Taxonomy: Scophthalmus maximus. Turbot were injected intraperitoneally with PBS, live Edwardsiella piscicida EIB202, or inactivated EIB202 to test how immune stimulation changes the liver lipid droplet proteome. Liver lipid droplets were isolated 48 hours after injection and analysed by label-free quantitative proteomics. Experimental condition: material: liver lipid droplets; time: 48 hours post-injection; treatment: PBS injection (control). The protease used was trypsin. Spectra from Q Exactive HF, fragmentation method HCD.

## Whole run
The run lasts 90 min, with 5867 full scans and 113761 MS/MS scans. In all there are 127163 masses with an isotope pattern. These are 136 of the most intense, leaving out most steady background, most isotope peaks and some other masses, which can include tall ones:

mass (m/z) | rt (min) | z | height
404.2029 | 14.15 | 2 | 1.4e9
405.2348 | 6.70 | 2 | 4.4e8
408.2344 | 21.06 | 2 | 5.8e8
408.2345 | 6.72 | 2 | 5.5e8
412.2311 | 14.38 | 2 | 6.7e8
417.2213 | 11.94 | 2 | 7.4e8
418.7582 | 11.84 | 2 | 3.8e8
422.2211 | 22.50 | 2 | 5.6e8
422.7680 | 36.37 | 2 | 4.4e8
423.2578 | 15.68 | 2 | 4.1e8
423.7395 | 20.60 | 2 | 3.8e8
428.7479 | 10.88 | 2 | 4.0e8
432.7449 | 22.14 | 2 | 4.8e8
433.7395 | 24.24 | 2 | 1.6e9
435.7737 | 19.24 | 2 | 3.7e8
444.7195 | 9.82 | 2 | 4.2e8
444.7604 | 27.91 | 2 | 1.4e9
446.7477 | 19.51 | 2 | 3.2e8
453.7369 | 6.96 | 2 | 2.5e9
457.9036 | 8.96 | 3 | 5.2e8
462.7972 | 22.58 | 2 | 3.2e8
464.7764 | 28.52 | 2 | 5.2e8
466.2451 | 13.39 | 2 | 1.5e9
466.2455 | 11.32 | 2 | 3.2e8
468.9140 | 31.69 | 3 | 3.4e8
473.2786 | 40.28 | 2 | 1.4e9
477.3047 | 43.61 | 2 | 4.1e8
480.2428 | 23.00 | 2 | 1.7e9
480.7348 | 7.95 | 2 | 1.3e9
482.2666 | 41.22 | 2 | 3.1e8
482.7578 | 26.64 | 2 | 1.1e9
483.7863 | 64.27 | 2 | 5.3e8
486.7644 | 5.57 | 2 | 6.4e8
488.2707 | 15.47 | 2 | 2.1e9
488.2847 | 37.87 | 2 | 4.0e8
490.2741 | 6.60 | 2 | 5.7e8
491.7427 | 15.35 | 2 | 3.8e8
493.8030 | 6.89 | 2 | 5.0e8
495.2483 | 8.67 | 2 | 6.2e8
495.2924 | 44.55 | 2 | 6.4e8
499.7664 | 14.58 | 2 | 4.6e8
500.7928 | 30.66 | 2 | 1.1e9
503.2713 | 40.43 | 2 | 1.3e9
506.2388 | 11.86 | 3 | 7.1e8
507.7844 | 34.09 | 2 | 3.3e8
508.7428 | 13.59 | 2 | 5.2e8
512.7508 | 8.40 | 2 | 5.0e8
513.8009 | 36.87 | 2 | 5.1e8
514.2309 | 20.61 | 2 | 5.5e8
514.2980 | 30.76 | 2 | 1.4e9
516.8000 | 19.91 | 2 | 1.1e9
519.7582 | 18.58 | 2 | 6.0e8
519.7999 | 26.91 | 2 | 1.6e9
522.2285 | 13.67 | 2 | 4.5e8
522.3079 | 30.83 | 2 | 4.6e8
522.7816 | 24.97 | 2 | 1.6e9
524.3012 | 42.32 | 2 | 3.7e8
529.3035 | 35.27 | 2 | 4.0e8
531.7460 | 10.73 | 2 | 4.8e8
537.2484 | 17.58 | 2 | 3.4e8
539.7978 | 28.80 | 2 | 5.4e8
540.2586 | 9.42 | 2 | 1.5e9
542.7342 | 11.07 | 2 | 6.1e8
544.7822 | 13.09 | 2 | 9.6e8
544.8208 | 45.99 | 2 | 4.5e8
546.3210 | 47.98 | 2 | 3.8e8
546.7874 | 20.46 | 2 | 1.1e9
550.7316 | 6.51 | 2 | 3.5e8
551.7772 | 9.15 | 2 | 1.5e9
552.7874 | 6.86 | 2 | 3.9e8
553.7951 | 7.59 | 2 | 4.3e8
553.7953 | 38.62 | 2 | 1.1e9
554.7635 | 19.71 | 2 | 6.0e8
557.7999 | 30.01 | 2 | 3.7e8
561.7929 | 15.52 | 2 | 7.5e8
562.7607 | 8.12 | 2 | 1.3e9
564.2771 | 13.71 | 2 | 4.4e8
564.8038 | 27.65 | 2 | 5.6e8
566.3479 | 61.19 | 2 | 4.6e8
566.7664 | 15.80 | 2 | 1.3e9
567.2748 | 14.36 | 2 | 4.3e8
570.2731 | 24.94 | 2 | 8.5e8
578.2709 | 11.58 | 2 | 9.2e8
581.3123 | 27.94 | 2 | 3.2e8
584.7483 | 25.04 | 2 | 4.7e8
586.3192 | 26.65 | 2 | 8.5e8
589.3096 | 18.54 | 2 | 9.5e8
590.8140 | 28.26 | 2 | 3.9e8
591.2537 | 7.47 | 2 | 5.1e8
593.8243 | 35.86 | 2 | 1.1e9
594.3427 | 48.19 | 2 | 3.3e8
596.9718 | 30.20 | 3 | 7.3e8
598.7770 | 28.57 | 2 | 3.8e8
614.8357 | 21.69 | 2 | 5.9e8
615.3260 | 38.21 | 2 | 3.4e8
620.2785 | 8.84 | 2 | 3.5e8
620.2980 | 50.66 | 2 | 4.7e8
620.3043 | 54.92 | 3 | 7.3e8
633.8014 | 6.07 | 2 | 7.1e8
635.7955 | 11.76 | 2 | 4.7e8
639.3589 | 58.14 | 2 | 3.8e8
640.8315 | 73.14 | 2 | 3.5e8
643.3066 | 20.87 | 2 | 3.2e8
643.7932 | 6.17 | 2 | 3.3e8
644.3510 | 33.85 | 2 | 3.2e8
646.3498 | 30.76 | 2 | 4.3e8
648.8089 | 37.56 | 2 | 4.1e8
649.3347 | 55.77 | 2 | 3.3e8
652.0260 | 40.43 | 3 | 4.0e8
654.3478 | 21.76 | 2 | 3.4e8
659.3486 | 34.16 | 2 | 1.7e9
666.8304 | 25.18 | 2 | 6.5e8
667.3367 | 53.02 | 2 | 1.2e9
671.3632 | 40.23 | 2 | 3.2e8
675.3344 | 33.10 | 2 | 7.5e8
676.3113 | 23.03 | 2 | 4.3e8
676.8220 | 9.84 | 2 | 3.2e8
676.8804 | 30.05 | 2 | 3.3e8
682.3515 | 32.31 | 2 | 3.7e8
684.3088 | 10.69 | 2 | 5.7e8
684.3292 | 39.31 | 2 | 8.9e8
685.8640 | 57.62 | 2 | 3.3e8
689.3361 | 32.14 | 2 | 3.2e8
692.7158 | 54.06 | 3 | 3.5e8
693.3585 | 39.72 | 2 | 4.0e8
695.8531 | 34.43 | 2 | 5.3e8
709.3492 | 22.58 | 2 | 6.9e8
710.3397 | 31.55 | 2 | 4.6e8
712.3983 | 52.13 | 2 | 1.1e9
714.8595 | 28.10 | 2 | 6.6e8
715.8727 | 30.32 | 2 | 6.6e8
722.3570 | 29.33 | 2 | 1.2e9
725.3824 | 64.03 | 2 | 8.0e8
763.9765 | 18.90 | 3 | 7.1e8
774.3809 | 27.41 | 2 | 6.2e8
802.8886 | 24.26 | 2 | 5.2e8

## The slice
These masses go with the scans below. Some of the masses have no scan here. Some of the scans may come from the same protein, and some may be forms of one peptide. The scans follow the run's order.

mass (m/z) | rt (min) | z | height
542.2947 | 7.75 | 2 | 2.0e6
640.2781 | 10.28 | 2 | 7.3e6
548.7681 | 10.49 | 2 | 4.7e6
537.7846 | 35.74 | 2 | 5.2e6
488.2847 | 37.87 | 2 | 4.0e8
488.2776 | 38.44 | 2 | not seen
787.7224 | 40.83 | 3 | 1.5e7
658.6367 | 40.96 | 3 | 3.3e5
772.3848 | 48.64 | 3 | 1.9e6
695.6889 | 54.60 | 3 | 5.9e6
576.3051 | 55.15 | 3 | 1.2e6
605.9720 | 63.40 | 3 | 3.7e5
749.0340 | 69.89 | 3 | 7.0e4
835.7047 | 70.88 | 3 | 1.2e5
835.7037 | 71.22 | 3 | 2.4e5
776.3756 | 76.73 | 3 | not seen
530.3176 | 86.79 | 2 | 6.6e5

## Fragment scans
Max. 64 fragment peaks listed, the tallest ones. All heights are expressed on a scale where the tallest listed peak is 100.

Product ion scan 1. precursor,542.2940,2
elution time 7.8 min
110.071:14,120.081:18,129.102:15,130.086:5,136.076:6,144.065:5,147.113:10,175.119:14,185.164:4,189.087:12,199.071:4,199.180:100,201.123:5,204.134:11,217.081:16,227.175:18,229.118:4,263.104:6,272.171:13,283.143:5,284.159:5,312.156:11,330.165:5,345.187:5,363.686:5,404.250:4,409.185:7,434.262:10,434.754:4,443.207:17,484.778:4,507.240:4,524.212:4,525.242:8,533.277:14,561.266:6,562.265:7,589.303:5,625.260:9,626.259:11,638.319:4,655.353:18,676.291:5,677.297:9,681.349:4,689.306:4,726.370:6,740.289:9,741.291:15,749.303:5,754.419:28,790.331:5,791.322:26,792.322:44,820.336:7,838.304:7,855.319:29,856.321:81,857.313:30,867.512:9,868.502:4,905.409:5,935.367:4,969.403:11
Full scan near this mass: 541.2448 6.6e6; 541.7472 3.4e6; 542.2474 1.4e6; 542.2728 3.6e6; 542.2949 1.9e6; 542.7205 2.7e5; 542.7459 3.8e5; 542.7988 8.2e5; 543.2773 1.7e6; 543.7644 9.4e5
ID: DTIVNHTVGK (secure, 99%)
Matched peaks:
110.071:14 <imm(H)>,120.081:18 <none>,129.102:15 <y1-H2O+>,130.086:5 <y1-NH3+>,136.076:6 <none>,144.065:5 <none>,147.113:10 <y1+>,175.119:14 <none>,185.164:4 <none>,189.087:12 <a2+>,199.071:4 <b2-H2O+>,199.180:100 <none>,201.123:5 <none>,204.134:11 <y2+>,217.081:16 <b2+>,227.175:18 <none>,229.118:4 <none>,263.104:6 <none>,272.171:13 <none>,283.143:5 <none>,284.159:5 <none>,312.156:11 <b3-H2O+>,330.165:5 <b3+>,345.187:5 <none>,363.686:5 <none>,404.250:4 <y4+>,409.185:7 <none>,434.262:10 <y8++>,434.754:4 <none>,443.207:17 <none>,484.778:4 <y9++>,507.240:4 <none>,524.212:4 <none>,525.242:8 <none>,533.277:14 <none>,561.266:6 <none>,562.265:7 <none>,589.303:5 <none>,625.260:9 <none>,626.259:11 <none>,638.319:4 <y6-NH3+>,655.353:18 <y6+>,676.291:5 <none>,677.297:9 <none>,681.349:4 <none>,689.306:4 <none>,726.370:6 <none>,740.289:9 <none>,741.291:15 <none>,749.303:5 <none>,754.419:28 <y7+>,790.331:5 <none>,791.322:26 <none>,792.322:44 <none>,820.336:7 <none>,838.304:7 <none>,855.319:29 <none>,856.321:81 <none>,857.313:30 <none>,867.512:9 <y8+>,868.502:4 <none>,905.409:5 <none>,935.367:4 <none>,969.403:11 <none>

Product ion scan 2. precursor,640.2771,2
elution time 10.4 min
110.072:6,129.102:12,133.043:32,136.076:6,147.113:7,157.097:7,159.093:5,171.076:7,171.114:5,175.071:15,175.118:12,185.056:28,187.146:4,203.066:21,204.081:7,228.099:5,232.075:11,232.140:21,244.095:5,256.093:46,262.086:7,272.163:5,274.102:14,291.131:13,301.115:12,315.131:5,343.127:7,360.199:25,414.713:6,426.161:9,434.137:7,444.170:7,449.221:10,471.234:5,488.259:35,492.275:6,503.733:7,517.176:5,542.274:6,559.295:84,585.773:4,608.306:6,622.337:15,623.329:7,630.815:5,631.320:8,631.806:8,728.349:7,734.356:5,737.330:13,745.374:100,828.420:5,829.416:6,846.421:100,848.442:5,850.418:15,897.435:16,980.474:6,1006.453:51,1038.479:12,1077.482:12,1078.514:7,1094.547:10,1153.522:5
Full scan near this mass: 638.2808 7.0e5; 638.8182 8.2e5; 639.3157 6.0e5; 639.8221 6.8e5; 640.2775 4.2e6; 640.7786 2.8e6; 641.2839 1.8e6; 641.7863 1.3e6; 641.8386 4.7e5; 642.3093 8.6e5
ID: DSAC(+57.02)TWAQQGR (secure, 99%)
Matched peaks:
110.072:6 <none>,129.102:12 <none>,133.043:32 <imm(C(cam))>,136.076:6 <none>,147.113:7 <none>,157.097:7 <none>,159.093:5 <imm(W)>,171.076:7 <none>,171.114:5 <none>,175.071:15 <a2+>,175.118:12 <y1+>,185.056:28 <b2-H2O+>,187.146:4 <none>,203.066:21 <b2+>,204.081:7 <internal AC(+57.02)-CO>,228.099:5 <none>,232.075:11 <internal AC(+57.02)>,232.140:21 <y2+>,244.095:5 <none>,256.093:46 <b3-H2O+>,262.086:7 <internal C(+57.02)T>,272.163:5 <none>,274.102:14 <b3+>,291.131:13 <none>,301.115:12 <none>,315.131:5 <none>,343.127:7 <none>,360.199:25 <y3+>,414.713:6 <y7-H2O++>,426.161:9 <none>,434.137:7 <b4+>,444.170:7 <none>,449.221:10 <none>,471.234:5 <y4-NH3+>,488.259:35 <y4+>,492.275:6 <none>,503.733:7 <y8++>,517.176:5 <b5-H2O+>,542.274:6 <y5-NH3+>,559.295:84 <y5+>,585.773:4 <none>,608.306:6 <none>,622.337:15 <none>,623.329:7 <none>,630.815:5 <none>,631.320:8 <none>,631.806:8 <none>,728.349:7 <y6-NH3+>,734.356:5 <none>,737.330:13 <none>,745.374:100 <y6+>,828.420:5 <none>,829.416:6 <none>,846.421:100 <y7+>,848.442:5 <none>,850.418:15 <none>,897.435:16 <none>,980.474:6 <none>,1006.453:51 <y8+>,1038.479:12 <none>,1077.482:12 <y9+>,1078.514:7 <none>,1094.547:10 <none>,1153.522:5 <none>

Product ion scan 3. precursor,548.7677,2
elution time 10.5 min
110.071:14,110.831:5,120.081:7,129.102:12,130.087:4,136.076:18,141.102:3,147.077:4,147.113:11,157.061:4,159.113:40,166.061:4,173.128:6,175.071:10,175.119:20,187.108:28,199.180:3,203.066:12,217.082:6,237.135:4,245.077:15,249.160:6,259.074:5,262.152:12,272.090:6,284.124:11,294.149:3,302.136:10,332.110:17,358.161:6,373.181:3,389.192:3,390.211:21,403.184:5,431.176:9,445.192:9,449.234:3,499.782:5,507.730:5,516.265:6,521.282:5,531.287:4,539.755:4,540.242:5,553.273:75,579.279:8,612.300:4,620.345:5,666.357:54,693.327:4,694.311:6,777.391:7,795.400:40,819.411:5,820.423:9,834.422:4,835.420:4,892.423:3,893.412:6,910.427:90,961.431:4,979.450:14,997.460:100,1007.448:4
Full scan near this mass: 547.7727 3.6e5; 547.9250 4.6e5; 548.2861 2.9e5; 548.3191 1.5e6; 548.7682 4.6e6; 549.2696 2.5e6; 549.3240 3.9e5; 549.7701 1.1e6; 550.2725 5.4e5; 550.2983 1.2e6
ID: VSDELYQSR (secure, 99%)
Matched peaks:
110.071:14 <none>,110.831:5 <none>,120.081:7 <none>,129.102:12 <none>,130.087:4 <none>,136.076:18 <imm(Y)>,141.102:3 <none>,147.077:4 <none>,147.113:11 <none>,157.061:4 <none>,159.113:40 <a2+>,166.061:4 <none>,173.128:6 <none>,175.071:10 <internal SD-CO>,175.119:20 <y1+>,187.108:28 <b2+>,199.180:3 <none>,203.066:12 <internal SD>,217.082:6 <internal DE-CO>,237.135:4 <none>,245.077:15 <internal DE>,249.160:6 <none>,259.074:5 <none>,262.152:12 <y2+>,272.090:6 <none>,284.124:11 <b3-H2O+>,294.149:3 <none>,302.136:10 <b3+>,332.110:17 <internal SDE>,358.161:6 <internal DEL>,373.181:3 <y3-NH3+>,389.192:3 <none>,390.211:21 <y3+>,403.184:5 <a4+>,431.176:9 <b4+>,445.192:9 <internal SDEL>,449.234:3 <none>,499.782:5 <none>,507.730:5 <none>,516.265:6 <none>,521.282:5 <none>,531.287:4 <none>,539.755:4 <none>,540.242:5 <none>,553.273:75 <y4+>,579.279:8 <none>,612.300:4 <none>,620.345:5 <none>,666.357:54 <y5+>,693.327:4 <none>,694.311:6 <none>,777.391:7 <y6-H2O+>,795.400:40 <y6+>,819.411:5 <none>,820.423:9 <none>,834.422:4 <none>,835.420:4 <none>,892.423:3 <y7-H2O+>,893.412:6 <none>,910.427:90 <y7+>,961.431:4 <none>,979.450:14 <y8-H2O+>,997.460:100 <y8+>,1007.448:4 <none>

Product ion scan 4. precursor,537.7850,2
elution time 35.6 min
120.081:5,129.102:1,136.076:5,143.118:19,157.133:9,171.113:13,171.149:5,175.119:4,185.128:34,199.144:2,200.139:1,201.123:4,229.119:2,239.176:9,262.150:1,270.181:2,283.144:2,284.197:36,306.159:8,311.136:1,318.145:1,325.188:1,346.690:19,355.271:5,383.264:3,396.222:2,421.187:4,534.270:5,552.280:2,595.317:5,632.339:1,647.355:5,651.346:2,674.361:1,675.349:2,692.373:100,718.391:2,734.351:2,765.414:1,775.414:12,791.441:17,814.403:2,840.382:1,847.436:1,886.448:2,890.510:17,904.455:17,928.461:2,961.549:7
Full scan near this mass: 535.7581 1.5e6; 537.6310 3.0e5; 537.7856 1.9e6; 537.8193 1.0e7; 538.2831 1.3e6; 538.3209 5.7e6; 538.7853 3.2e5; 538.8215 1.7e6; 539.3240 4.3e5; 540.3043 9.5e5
ID: AVEGALLDMR (secure, 99%)
Matched peaks:
120.081:5 <none>,129.102:1 <none>,136.076:5 <none>,143.118:19 <a2+>,157.133:9 <none>,171.113:13 <b2+>,171.149:5 <none>,175.119:4 <y1+>,185.128:34 <none>,199.144:2 <none>,200.139:1 <none>,201.123:4 <none>,229.119:2 <none>,239.176:9 <none>,262.150:1 <none>,270.181:2 <none>,283.144:2 <none>,284.197:36 <none>,306.159:8 <y2+>,311.136:1 <none>,318.145:1 <none>,325.188:1 <none>,346.690:19 <none>,355.271:5 <none>,383.264:3 <none>,396.222:2 <none>,421.187:4 <y3+>,534.270:5 <y4+>,552.280:2 <none>,595.317:5 <none>,632.339:1 <none>,647.355:5 <y5+>,651.346:2 <none>,674.361:1 <none>,675.349:2 <none>,692.373:100 <none>,718.391:2 <y6+>,734.351:2 <none>,765.414:1 <none>,775.414:12 <y7+>,791.441:17 <none>,814.403:2 <none>,840.382:1 <none>,847.436:1 <none>,886.448:2 <y8-H2O+>,890.510:17 <none>,904.455:17 <y8+>,928.461:2 <none>,961.549:7 <none>

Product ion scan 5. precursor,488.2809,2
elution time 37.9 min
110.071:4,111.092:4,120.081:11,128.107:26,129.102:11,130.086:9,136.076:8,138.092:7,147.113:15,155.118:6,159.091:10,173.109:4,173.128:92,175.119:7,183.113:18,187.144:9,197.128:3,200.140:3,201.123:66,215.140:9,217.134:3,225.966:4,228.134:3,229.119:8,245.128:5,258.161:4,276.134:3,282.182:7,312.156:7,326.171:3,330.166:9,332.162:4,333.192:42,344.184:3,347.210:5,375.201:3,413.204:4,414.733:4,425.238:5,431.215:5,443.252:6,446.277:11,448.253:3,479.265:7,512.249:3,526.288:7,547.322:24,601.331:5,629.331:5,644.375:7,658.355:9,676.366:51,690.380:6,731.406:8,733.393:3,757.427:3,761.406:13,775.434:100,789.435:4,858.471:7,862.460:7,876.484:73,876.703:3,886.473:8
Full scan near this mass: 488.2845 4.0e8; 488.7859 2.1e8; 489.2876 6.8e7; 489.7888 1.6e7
ID: VTVETLWK (secure, 99%)
Matched peaks:
110.071:4 <none>,111.092:4 <none>,120.081:11 <none>,128.107:26 <none>,129.102:11 <y1-H2O+>,130.086:9 <y1-NH3+>,136.076:8 <none>,138.092:7 <none>,147.113:15 <y1+>,155.118:6 <none>,159.091:10 <imm(W)>,173.109:4 <none>,173.128:92 <a2+>,175.119:7 <none>,183.113:18 <b2-H2O+>,187.144:9 <internal TL-CO>,197.128:3 <internal TL-H2O>,200.140:3 <none>,201.123:66 <b2+>,215.140:9 <internal TL>,217.134:3 <none>,225.966:4 <none>,228.134:3 <none>,229.119:8 <internal VE>,245.128:5 <none>,258.161:4 <none>,276.134:3 <none>,282.182:7 <b3-H2O+>,312.156:7 <internal TVE-H2O>,326.171:3 <internal ETL-H2O>,330.166:9 <internal TVE>,332.162:4 <none>,333.192:42 <y2+>,344.184:3 <internal ETL>,347.210:5 <none>,375.201:3 <none>,413.204:4 <none>,414.733:4 <none>,425.238:5 <none>,431.215:5 <internal TVET>,443.252:6 <internal VETL>,446.277:11 <y3+>,448.253:3 <none>,479.265:7 <none>,512.249:3 <none>,526.288:7 <none>,547.322:24 <y4+>,601.331:5 <none>,629.331:5 <none>,644.375:7 <none>,658.355:9 <y5-H2O+>,676.366:51 <y5+>,690.380:6 <none>,731.406:8 <none>,733.393:3 <none>,757.427:3 <y6-H2O+>,761.406:13 <none>,775.434:100 <y6+>,789.435:4 <none>,858.471:7 <y7-H2O+>,862.460:7 <none>,876.484:73 <y7+>,876.703:3 <none>,886.473:8 <none>

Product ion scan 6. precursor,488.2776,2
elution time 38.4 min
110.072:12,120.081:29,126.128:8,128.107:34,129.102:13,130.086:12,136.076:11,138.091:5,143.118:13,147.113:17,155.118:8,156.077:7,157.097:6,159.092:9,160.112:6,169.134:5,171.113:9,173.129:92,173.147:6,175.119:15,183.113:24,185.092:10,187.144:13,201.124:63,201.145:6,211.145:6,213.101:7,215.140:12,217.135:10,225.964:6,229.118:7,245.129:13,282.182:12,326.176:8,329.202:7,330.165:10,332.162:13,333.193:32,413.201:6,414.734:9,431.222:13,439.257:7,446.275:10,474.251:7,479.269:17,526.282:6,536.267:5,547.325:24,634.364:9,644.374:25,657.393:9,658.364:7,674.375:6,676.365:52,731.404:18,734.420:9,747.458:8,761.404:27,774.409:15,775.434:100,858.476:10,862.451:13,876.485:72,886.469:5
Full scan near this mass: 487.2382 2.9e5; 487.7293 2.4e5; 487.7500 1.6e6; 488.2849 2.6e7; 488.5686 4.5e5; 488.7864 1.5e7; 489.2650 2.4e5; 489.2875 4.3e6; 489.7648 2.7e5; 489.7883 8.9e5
The same precursor as scan 5. Recurring here: scan 5's b2+, y1+, y2+, y3+, y4+, y5+, y6+ and y7+.
ID: VTVETLWK (secure, 99%)
Matched peaks:
110.072:12 <none>,120.081:29 <none>,126.128:8 <none>,128.107:34 <none>,129.102:13 <y1-H2O+>,130.086:12 <y1-NH3+>,136.076:11 <none>,138.091:5 <none>,143.118:13 <none>,147.113:17 <y1+>,155.118:8 <none>,156.077:7 <none>,157.097:6 <none>,159.092:9 <imm(W)>,160.112:6 <none>,169.134:5 <none>,171.113:9 <none>,173.129:92 <a2+>,173.147:6 <none>,175.119:15 <none>,183.113:24 <b2-H2O+>,185.092:10 <none>,187.144:13 <internal TL-CO>,201.124:63 <b2+>,201.145:6 <none>,211.145:6 <none>,213.101:7 <none>,215.140:12 <internal TL>,217.135:10 <none>,225.964:6 <none>,229.118:7 <internal VE>,245.129:13 <none>,282.182:12 <b3-H2O+>,326.176:8 <none>,329.202:7 <none>,330.165:10 <internal TVE>,332.162:13 <none>,333.193:32 <y2+>,413.201:6 <none>,414.734:9 <none>,431.222:13 <none>,439.257:7 <none>,446.275:10 <y3+>,474.251:7 <none>,479.269:17 <precursor-H2O++>,526.282:6 <none>,536.267:5 <none>,547.325:24 <y4+>,634.364:9 <none>,644.374:25 <none>,657.393:9 <none>,658.364:7 <y5-H2O+>,674.375:6 <none>,676.365:52 <y5+>,731.404:18 <none>,734.420:9 <none>,747.458:8 <none>,761.404:27 <none>,774.409:15 <none>,775.434:100 <y6+>,858.476:10 <y7-H2O+>,862.451:13 <none>,876.485:72 <y7+>,886.469:5 <none>

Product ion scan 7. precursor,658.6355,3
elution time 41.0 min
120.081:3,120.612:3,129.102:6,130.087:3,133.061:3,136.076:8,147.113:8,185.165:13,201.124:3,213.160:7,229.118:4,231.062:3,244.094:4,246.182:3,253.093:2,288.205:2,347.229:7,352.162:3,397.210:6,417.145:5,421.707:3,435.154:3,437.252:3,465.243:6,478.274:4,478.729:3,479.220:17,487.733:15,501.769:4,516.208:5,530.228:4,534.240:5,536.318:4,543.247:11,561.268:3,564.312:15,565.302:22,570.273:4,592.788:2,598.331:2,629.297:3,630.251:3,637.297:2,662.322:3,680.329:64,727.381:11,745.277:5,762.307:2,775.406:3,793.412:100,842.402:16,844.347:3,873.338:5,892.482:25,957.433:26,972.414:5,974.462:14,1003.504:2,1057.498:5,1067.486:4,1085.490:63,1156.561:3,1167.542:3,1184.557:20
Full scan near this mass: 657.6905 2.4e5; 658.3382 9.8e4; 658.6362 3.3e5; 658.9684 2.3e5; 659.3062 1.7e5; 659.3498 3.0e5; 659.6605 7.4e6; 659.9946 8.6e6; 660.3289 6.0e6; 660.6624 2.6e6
ID: RGEILDDGM(+15.99)EDEFYLR (probable, 90%)
Matched peaks:
120.081:3 <imm(F)>,120.612:3 <none>,129.102:6 <none>,130.087:3 <none>,133.061:3 <none>,136.076:8 <imm(Y)>,147.113:8 <none>,185.165:13 <none>,201.124:3 <none>,213.160:7 <none>,229.118:4 <none>,231.062:3 <none>,244.094:4 <none>,246.182:3 <none>,253.093:2 <none>,288.205:2 <y2+>,347.229:7 <none>,352.162:3 <none>,397.210:6 <none>,417.145:5 <none>,421.707:3 <y6++>,435.154:3 <none>,437.252:3 <none>,465.243:6 <none>,478.274:4 <none>,478.729:3 <none>,479.220:17 <none>,487.733:15 <none>,501.769:4 <none>,516.208:5 <none>,530.228:4 <none>,534.240:5 <none>,536.318:4 <none>,543.247:11 <none>,561.268:3 <none>,564.312:15 <none>,565.302:22 <none>,570.273:4 <none>,592.788:2 <none>,598.331:2 <y4+>,629.297:3 <none>,630.251:3 <none>,637.297:2 <none>,662.322:3 <none>,680.329:64 <none>,727.381:11 <y5+>,745.277:5 <none>,762.307:2 <b13++>,775.406:3 <none>,793.412:100 <none>,842.402:16 <y6+>,844.347:3 <none>,873.338:5 <none>,892.482:25 <none>,957.433:26 <none>,972.414:5 <none>,974.462:14 <none>,1003.504:2 <none>,1057.498:5 <none>,1067.486:4 <none>,1085.490:63 <none>,1156.561:3 <none>,1167.542:3 <none>,1184.557:20 <none>

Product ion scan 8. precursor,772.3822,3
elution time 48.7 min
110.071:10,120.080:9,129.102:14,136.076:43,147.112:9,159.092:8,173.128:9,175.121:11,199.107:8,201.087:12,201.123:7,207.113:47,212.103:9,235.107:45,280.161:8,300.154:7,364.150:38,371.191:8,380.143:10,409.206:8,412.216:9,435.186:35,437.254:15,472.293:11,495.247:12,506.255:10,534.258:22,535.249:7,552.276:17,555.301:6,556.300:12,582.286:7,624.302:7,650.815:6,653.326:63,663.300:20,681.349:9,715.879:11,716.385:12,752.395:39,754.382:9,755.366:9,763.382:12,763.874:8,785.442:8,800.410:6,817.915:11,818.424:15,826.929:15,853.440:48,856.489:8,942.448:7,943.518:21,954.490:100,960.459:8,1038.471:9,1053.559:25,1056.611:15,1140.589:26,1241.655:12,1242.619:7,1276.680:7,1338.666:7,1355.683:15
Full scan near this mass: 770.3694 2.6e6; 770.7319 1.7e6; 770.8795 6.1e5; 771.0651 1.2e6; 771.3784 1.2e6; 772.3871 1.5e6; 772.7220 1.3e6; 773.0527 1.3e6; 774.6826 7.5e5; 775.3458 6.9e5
ID: AYEAVEPTVNTSVTTVTDVYR (secure, 99%)
Matched peaks:
110.071:10 <none>,120.080:9 <none>,129.102:14 <none>,136.076:43 <imm(Y)>,147.112:9 <none>,159.092:8 <none>,173.128:9 <internal TV-CO>,175.121:11 <y1+>,199.107:8 <internal PT>,201.087:12 <internal EA>,201.123:7 <internal TV>,207.113:47 <a2+>,212.103:9 <none>,235.107:45 <b2+>,280.161:8 <none>,300.154:7 <internal EAV>,364.150:38 <b3+>,371.191:8 <none>,380.143:10 <none>,409.206:8 <none>,412.216:9 <none>,435.186:35 <b4+>,437.254:15 <y3+>,472.293:11 <none>,495.247:12 <none>,506.255:10 <none>,534.258:22 <b5+>,535.249:7 <y4-NH3+>,552.276:17 <y4+>,555.301:6 <none>,556.300:12 <none>,582.286:7 <none>,624.302:7 <none>,650.815:6 <none>,653.326:63 <y5+>,663.300:20 <b6+>,681.349:9 <none>,715.879:11 <none>,716.385:12 <none>,752.395:39 <y6+>,754.382:9 <none>,755.366:9 <none>,763.382:12 <none>,763.874:8 <none>,785.442:8 <none>,800.410:6 <none>,817.915:11 <y15-H2O++>,818.424:15 <y15-NH3++>,826.929:15 <y15++>,853.440:48 <y7+>,856.489:8 <none>,942.448:7 <b9-H2O+>,943.518:21 <none>,954.490:100 <y8+>,960.459:8 <b9+>,1038.471:9 <none>,1053.559:25 <y9+>,1056.611:15 <none>,1140.589:26 <y10+>,1241.655:12 <y11+>,1242.619:7 <none>,1276.680:7 <none>,1338.666:7 <y12-NH3+>,1355.683:15 <y12+>

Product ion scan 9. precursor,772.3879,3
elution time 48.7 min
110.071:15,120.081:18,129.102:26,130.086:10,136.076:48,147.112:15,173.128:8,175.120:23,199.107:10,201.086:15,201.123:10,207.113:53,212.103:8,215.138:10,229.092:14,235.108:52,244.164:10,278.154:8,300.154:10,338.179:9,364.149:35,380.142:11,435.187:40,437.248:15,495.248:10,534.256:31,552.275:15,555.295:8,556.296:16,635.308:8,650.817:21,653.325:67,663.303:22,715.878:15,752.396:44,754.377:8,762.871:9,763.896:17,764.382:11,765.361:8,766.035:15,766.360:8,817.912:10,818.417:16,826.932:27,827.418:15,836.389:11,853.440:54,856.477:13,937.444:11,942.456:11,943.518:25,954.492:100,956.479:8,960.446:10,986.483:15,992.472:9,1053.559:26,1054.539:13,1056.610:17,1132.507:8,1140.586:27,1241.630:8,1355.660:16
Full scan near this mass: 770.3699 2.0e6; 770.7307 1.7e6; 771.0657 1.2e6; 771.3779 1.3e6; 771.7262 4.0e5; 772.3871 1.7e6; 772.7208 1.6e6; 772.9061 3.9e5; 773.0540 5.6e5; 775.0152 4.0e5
The same precursor as scan 8 and at about the same time. Recurring here: that scan's y6+, y7+, y8+, y9+, y10+, y11+, y12+ and y15++.
ID: AYEAVEPTVNTSVTTVTDVYR (secure, 99%)
Matched peaks:
110.071:15 <none>,120.081:18 <none>,129.102:26 <none>,130.086:10 <none>,136.076:48 <imm(Y)>,147.112:15 <none>,173.128:8 <internal TV-CO>,175.120:23 <y1+>,199.107:10 <internal PT>,201.086:15 <internal EA>,201.123:10 <internal TV>,207.113:53 <a2+>,212.103:8 <none>,215.138:10 <none>,229.092:14 <none>,235.108:52 <b2+>,244.164:10 <none>,278.154:8 <none>,300.154:10 <internal EAV>,338.179:9 <y2+>,364.149:35 <b3+>,380.142:11 <none>,435.187:40 <b4+>,437.248:15 <y3+>,495.248:10 <none>,534.256:31 <b5+>,552.275:15 <y4+>,555.295:8 <none>,556.296:16 <none>,635.308:8 <y5-H2O+>,650.817:21 <none>,653.325:67 <y5+>,663.303:22 <b6+>,715.878:15 <none>,752.396:44 <y6+>,754.377:8 <none>,762.871:9 <none>,763.896:17 <none>,764.382:11 <none>,765.361:8 <none>,766.035:15 <none>,766.360:8 <none>,817.912:10 <y15-H2O++>,818.417:16 <y15-NH3++>,826.932:27 <y15++>,827.418:15 <none>,836.389:11 <none>,853.440:54 <y7+>,856.477:13 <none>,937.444:11 <none>,942.456:11 <b9-H2O+>,943.518:25 <none>,954.492:100 <y8+>,956.479:8 <none>,960.446:10 <none>,986.483:15 <none>,992.472:9 <none>,1053.559:26 <y9+>,1054.539:13 <none>,1056.610:17 <none>,1132.507:8 <none>,1140.586:27 <y10+>,1241.630:8 <y11+>,1355.660:16 <y12+>

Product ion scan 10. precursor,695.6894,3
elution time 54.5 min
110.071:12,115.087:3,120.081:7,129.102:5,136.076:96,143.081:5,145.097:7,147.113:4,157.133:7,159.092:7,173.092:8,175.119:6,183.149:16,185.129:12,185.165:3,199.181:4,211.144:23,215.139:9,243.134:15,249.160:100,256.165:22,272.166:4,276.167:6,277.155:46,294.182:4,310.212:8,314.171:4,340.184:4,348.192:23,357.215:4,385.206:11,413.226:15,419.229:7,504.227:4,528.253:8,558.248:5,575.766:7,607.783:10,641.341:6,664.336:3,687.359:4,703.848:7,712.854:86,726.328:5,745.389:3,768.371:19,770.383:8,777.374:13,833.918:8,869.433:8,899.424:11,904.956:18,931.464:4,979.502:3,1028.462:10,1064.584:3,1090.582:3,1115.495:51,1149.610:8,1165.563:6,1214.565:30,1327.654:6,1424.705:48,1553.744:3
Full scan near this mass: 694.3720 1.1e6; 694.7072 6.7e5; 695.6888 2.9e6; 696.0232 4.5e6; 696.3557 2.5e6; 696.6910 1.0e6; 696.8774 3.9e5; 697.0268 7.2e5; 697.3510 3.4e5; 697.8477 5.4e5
ID: YLAALEPIVSEEELDHTR (secure, 99%)
Matched peaks:
110.071:12 <imm(H)>,115.087:3 <internal AA-CO>,120.081:7 <none>,129.102:5 <none>,136.076:96 <imm(Y)>,143.081:5 <internal AA>,145.097:7 <none>,147.113:4 <none>,157.133:7 <internal LA-CO>,159.092:7 <none>,173.092:8 <none>,175.119:6 <y1+>,183.149:16 <internal PI-CO>,185.129:12 <internal LA>,185.165:3 <none>,199.181:4 <none>,211.144:23 <internal PI>,215.139:9 <internal LE-CO>,243.134:15 <internal LE>,249.160:100 <a2+>,256.165:22 <internal LAA>,272.166:4 <none>,276.167:6 <y2+>,277.155:46 <b2+>,294.182:4 <none>,310.212:8 <internal PIV>,314.171:4 <internal ALE>,340.184:4 <internal LEP>,348.192:23 <b3+>,357.215:4 <none>,385.206:11 <internal AALE>,413.226:15 <y3+>,419.229:7 <b4+>,504.227:4 <none>,528.253:8 <y4+>,558.248:5 <y9++>,575.766:7 <none>,607.783:10 <y10++>,641.341:6 <y5+>,664.336:3 <none>,687.359:4 <none>,703.848:7 <y12-H2O++>,712.854:86 <y12++>,726.328:5 <none>,745.389:3 <none>,768.371:19 <y13-H2O++>,770.383:8 <y6+>,777.374:13 <y13++>,833.918:8 <y14++>,869.433:8 <y15++>,899.424:11 <y7+>,904.956:18 <y16++>,931.464:4 <none>,979.502:3 <none>,1028.462:10 <y8+>,1064.584:3 <none>,1090.582:3 <none>,1115.495:51 <y9+>,1149.610:8 <none>,1165.563:6 <none>,1214.565:30 <y10+>,1327.654:6 <y11+>,1424.705:48 <y12+>,1553.744:3 <y13+>

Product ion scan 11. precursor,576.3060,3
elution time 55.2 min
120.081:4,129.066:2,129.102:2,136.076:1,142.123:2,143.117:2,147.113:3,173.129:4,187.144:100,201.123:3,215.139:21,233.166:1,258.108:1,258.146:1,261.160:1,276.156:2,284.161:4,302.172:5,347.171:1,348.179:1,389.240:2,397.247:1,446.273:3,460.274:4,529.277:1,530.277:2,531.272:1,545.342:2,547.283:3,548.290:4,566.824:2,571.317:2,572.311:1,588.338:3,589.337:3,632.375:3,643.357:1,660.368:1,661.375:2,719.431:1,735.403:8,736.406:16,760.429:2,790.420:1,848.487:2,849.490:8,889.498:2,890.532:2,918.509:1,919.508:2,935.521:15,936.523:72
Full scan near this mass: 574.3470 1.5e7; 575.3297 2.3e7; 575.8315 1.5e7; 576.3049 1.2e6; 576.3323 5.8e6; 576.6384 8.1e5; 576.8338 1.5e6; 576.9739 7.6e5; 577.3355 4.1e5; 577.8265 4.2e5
ID: GAEPEAGLLEQSVASLR (probable, 90%)
Matched peaks:
120.081:4 <none>,129.066:2 <b2+>,129.102:2 <none>,136.076:1 <none>,142.123:2 <none>,143.117:2 <none>,147.113:3 <none>,173.129:4 <none>,187.144:100 <none>,201.123:3 <none>,215.139:21 <none>,233.166:1 <none>,258.108:1 <b3+>,258.146:1 <none>,261.160:1 <none>,276.156:2 <none>,284.161:4 <none>,302.172:5 <none>,347.171:1 <none>,348.179:1 <none>,389.240:2 <none>,397.247:1 <none>,446.273:3 <y4+>,460.274:4 <none>,529.277:1 <none>,530.277:2 <none>,531.272:1 <none>,545.342:2 <y5+>,547.283:3 <none>,548.290:4 <none>,566.824:2 <none>,571.317:2 <none>,572.311:1 <none>,588.338:3 <none>,589.337:3 <none>,632.375:3 <y6+>,643.357:1 <none>,660.368:1 <none>,661.375:2 <none>,719.431:1 <none>,735.403:8 <y14++>,736.406:16 <none>,760.429:2 <y7+>,790.420:1 <none>,848.487:2 <none>,849.490:8 <none>,889.498:2 <none>,890.532:2 <none>,918.509:1 <none>,919.508:2 <none>,935.521:15 <none>,936.523:72 <none>
Probably co-isolated: TISLFQAIEK, charge 2, m/z 575.33; its peaks: 147.113 y1+, 215.139 b2+, 276.156 y2+, 302.172 b3+, 389.240 y3+, 460.274 y4+, 588.338 y5+, 848.487 y7+, 935.521 y8+

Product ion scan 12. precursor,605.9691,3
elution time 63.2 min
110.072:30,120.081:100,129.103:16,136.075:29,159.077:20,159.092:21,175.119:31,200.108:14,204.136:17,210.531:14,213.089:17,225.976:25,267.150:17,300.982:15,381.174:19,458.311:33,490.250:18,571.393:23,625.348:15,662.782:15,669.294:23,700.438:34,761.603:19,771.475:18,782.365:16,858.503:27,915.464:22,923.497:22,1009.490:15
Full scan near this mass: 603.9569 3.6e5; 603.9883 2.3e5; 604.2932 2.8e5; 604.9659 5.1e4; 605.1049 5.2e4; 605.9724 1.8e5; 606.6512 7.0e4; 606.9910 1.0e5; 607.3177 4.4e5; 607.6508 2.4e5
ID: no reliable match

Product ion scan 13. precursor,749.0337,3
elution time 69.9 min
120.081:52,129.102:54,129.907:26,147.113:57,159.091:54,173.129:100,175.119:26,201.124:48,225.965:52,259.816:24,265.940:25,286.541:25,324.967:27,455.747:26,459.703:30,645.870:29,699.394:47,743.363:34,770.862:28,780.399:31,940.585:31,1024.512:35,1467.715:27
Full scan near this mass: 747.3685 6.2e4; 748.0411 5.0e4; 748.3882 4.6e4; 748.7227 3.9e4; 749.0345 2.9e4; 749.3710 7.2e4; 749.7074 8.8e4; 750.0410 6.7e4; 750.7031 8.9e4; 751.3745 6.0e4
ID: unidentified

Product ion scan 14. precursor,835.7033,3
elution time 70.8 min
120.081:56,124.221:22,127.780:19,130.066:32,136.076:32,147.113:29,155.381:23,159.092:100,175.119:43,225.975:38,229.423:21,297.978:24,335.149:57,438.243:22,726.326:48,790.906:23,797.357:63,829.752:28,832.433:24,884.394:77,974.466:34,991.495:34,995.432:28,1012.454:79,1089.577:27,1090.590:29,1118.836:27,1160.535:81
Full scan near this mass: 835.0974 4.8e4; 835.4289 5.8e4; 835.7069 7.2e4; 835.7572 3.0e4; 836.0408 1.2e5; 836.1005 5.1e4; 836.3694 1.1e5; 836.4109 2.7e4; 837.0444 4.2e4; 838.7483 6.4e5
ID: KTDNWLSEWWM(+15.99)QSAYLDC(+57.02)R (probable, 90%)
Matched peaks:
120.081:56 <none>,124.221:22 <none>,127.780:19 <none>,130.066:32 <none>,136.076:32 <imm(Y)>,147.113:29 <none>,155.381:23 <none>,159.092:100 <imm(W)>,175.119:43 <y1+>,225.975:38 <none>,229.423:21 <none>,297.978:24 <none>,335.149:57 <y2+>,438.243:22 <none>,726.326:48 <y5+>,790.906:23 <none>,797.357:63 <y6+>,829.752:28 <none>,832.433:24 <none>,884.394:77 <y7+>,974.466:34 <b8+>,991.495:34 <none>,995.432:28 <y8-NH3+>,1012.454:79 <y8+>,1089.577:27 <none>,1090.590:29 <none>,1118.836:27 <none>,1160.535:81 <b9+>

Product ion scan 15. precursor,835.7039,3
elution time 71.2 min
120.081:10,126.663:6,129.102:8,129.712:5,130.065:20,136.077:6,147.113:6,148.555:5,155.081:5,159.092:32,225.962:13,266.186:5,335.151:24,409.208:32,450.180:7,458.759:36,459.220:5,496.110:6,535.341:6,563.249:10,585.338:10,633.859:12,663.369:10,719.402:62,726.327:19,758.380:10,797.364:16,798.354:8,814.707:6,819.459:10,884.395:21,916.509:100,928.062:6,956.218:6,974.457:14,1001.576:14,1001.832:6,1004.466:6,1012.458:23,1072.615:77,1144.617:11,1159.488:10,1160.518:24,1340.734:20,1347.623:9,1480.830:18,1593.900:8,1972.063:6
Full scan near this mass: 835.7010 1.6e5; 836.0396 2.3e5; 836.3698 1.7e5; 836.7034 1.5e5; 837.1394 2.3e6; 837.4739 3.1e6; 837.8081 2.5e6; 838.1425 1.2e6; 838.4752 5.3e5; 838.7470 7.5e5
The same precursor as scan 14 and at about the same time. Recurring here: scan 14's b8+, y2+, y5+, y6+, y7+ and y8+.
ID: KTDNWLSEWWM(+15.99)QSAYLDC(+57.02)R (secure, 99%)
Matched peaks:
120.081:10 <none>,126.663:6 <none>,129.102:8 <none>,129.712:5 <none>,130.065:20 <none>,136.077:6 <imm(Y)>,147.113:6 <none>,148.555:5 <none>,155.081:5 <none>,159.092:32 <imm(W)>,225.962:13 <none>,266.186:5 <none>,335.151:24 <y2+>,409.208:32 <none>,450.180:7 <y3+>,458.759:36 <none>,459.220:5 <b4+>,496.110:6 <none>,535.341:6 <none>,563.249:10 <none>,585.338:10 <none>,633.859:12 <none>,663.369:10 <none>,719.402:62 <none>,726.327:19 <y5+>,758.380:10 <b6+>,797.364:16 <y6+>,798.354:8 <none>,814.707:6 <none>,819.459:10 <none>,884.395:21 <y7+>,916.509:100 <none>,928.062:6 <none>,956.218:6 <none>,974.457:14 <b8+>,1001.576:14 <none>,1001.832:6 <none>,1004.466:6 <none>,1012.458:23 <y8+>,1072.615:77 <none>,1144.617:11 <none>,1159.488:10 <y9+>,1160.518:24 <none>,1340.734:20 <none>,1347.623:9 <none>,1480.830:18 <none>,1593.900:8 <none>,1972.063:6 <none>

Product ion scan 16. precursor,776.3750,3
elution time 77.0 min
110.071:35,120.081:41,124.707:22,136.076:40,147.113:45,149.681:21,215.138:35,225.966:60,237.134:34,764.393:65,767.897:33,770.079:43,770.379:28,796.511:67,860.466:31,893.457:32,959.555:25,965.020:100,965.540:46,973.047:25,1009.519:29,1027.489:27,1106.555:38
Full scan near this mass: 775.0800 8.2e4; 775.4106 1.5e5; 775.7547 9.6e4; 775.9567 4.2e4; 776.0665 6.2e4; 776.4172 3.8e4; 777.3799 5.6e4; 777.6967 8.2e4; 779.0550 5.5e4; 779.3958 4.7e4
ID: unknown

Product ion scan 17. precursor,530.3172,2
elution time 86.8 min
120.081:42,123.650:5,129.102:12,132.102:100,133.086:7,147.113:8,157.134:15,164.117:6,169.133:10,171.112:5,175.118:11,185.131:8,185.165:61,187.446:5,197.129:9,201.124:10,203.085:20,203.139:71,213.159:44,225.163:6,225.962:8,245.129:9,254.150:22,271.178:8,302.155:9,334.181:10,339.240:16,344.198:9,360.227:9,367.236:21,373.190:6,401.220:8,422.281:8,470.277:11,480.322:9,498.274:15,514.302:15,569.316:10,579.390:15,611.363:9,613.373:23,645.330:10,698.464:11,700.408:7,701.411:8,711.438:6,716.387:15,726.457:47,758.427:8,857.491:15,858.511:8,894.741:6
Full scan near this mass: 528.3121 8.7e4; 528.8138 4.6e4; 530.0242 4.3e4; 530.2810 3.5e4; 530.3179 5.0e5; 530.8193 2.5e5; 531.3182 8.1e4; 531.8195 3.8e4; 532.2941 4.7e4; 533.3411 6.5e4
ID: LVFPVGLMAL (secure, 99%)
Matched peaks:
120.081:42 <imm(F)>,123.650:5 <none>,129.102:12 <none>,132.102:100 <y1+>,133.086:7 <none>,147.113:8 <none>,157.134:15 <none>,164.117:6 <none>,169.133:10 <internal PV-CO>,171.112:5 <internal GL>,175.118:11 <none>,185.131:8 <none>,185.165:61 <a2+>,187.446:5 <none>,197.129:9 <internal PV>,201.124:10 <none>,203.085:20 <internal MA>,203.139:71 <y2+>,213.159:44 <b2+>,225.163:6 <none>,225.962:8 <none>,245.129:9 <internal FP>,254.150:22 <internal PVG>,271.178:8 <none>,302.155:9 <internal GLM>,334.181:10 <y3+>,339.240:16 <none>,344.198:9 <internal VFP>,360.227:9 <b3+>,367.236:21 <internal PVGL>,373.190:6 <internal GLMA>,401.220:8 <internal FPVG>,422.281:8 <none>,470.277:11 <none>,480.322:9 <none>,498.274:15 <internal PVGLM>,514.302:15 <none>,569.316:10 <none>,579.390:15 <none>,611.363:9 <none>,613.373:23 <b6+>,645.330:10 <none>,698.464:11 <a7+>,700.408:7 <y7+>,701.411:8 <none>,711.438:6 <none>,716.387:15 <none>,726.457:47 <b7+>,758.427:8 <none>,857.491:15 <b8+>,858.511:8 <none>,894.741:6 <none>

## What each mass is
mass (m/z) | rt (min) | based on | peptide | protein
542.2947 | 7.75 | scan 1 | DTIVNHTVGK | Carnitine O-acetyltransferase (A0A6A4SR80)
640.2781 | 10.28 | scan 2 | DSAC(+57.02)TWAQQGR | MICOS complex subunit (A0A6A4S7Q2)
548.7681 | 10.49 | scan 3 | VSDELYQSR | Carnitine O-acetyltransferase (A0A6A4SR80)
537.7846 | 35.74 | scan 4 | AVEGALLDMR | Carnitine O-acetyltransferase (A0A6A4SR80)
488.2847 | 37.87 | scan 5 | VTVETLWK | MICOS complex subunit (A0A6A4S7Q2)
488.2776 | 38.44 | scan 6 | VTVETLWK | MICOS complex subunit (A0A6A4S7Q2)
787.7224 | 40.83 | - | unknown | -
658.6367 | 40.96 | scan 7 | RGEILDDGM(+15.99)EDEFYLR | Beta-catenin-like protein 1 (A0A6A4SNE8)
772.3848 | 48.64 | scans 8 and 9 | AYEAVEPTVNTSVTTVTDVYR | MICOS complex subunit (A0A6A4S7Q2)
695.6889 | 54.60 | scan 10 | YLAALEPIVSEEELDHTR | Carnitine O-acetyltransferase (A0A6A4SR80)
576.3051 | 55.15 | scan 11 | GAEPEAGLLEQSVASLR | MICOS complex subunit (A0A6A4S7Q2)
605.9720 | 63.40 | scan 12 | unknown | -
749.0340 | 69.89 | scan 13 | unknown | -
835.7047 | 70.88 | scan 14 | KTDNWLSEWWM(+15.99)QSAYLDC(+57.02)R | Carnitine O-acetyltransferase (A0A6A4SR80)
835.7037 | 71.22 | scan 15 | KTDNWLSEWWM(+15.99)QSAYLDC(+57.02)R | Carnitine O-acetyltransferase (A0A6A4SR80)
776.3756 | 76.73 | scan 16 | unknown | -
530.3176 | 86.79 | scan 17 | LVFPVGLMAL | MICOS complex subunit (A0A6A4S7Q2)

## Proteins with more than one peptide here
- Scans 1, 3, 4, 10, 14 and 15: 5 peptides of Carnitine O-acetyltransferase (F2P81_013587, A0A6A4SR80). These scans cover residues 616-633, 658-676, 753-762, 860-868 and 1171-1180 of its 1191 residues.
- Scans 2, 5, 6, 8, 9, 11 and 17: 5 peptides of MICOS complex subunit (F2P81_019656, A0A6A4S7Q2). These scans cover residues 698-714, 727-747, 782-791 and 810-828 of its 855 residues.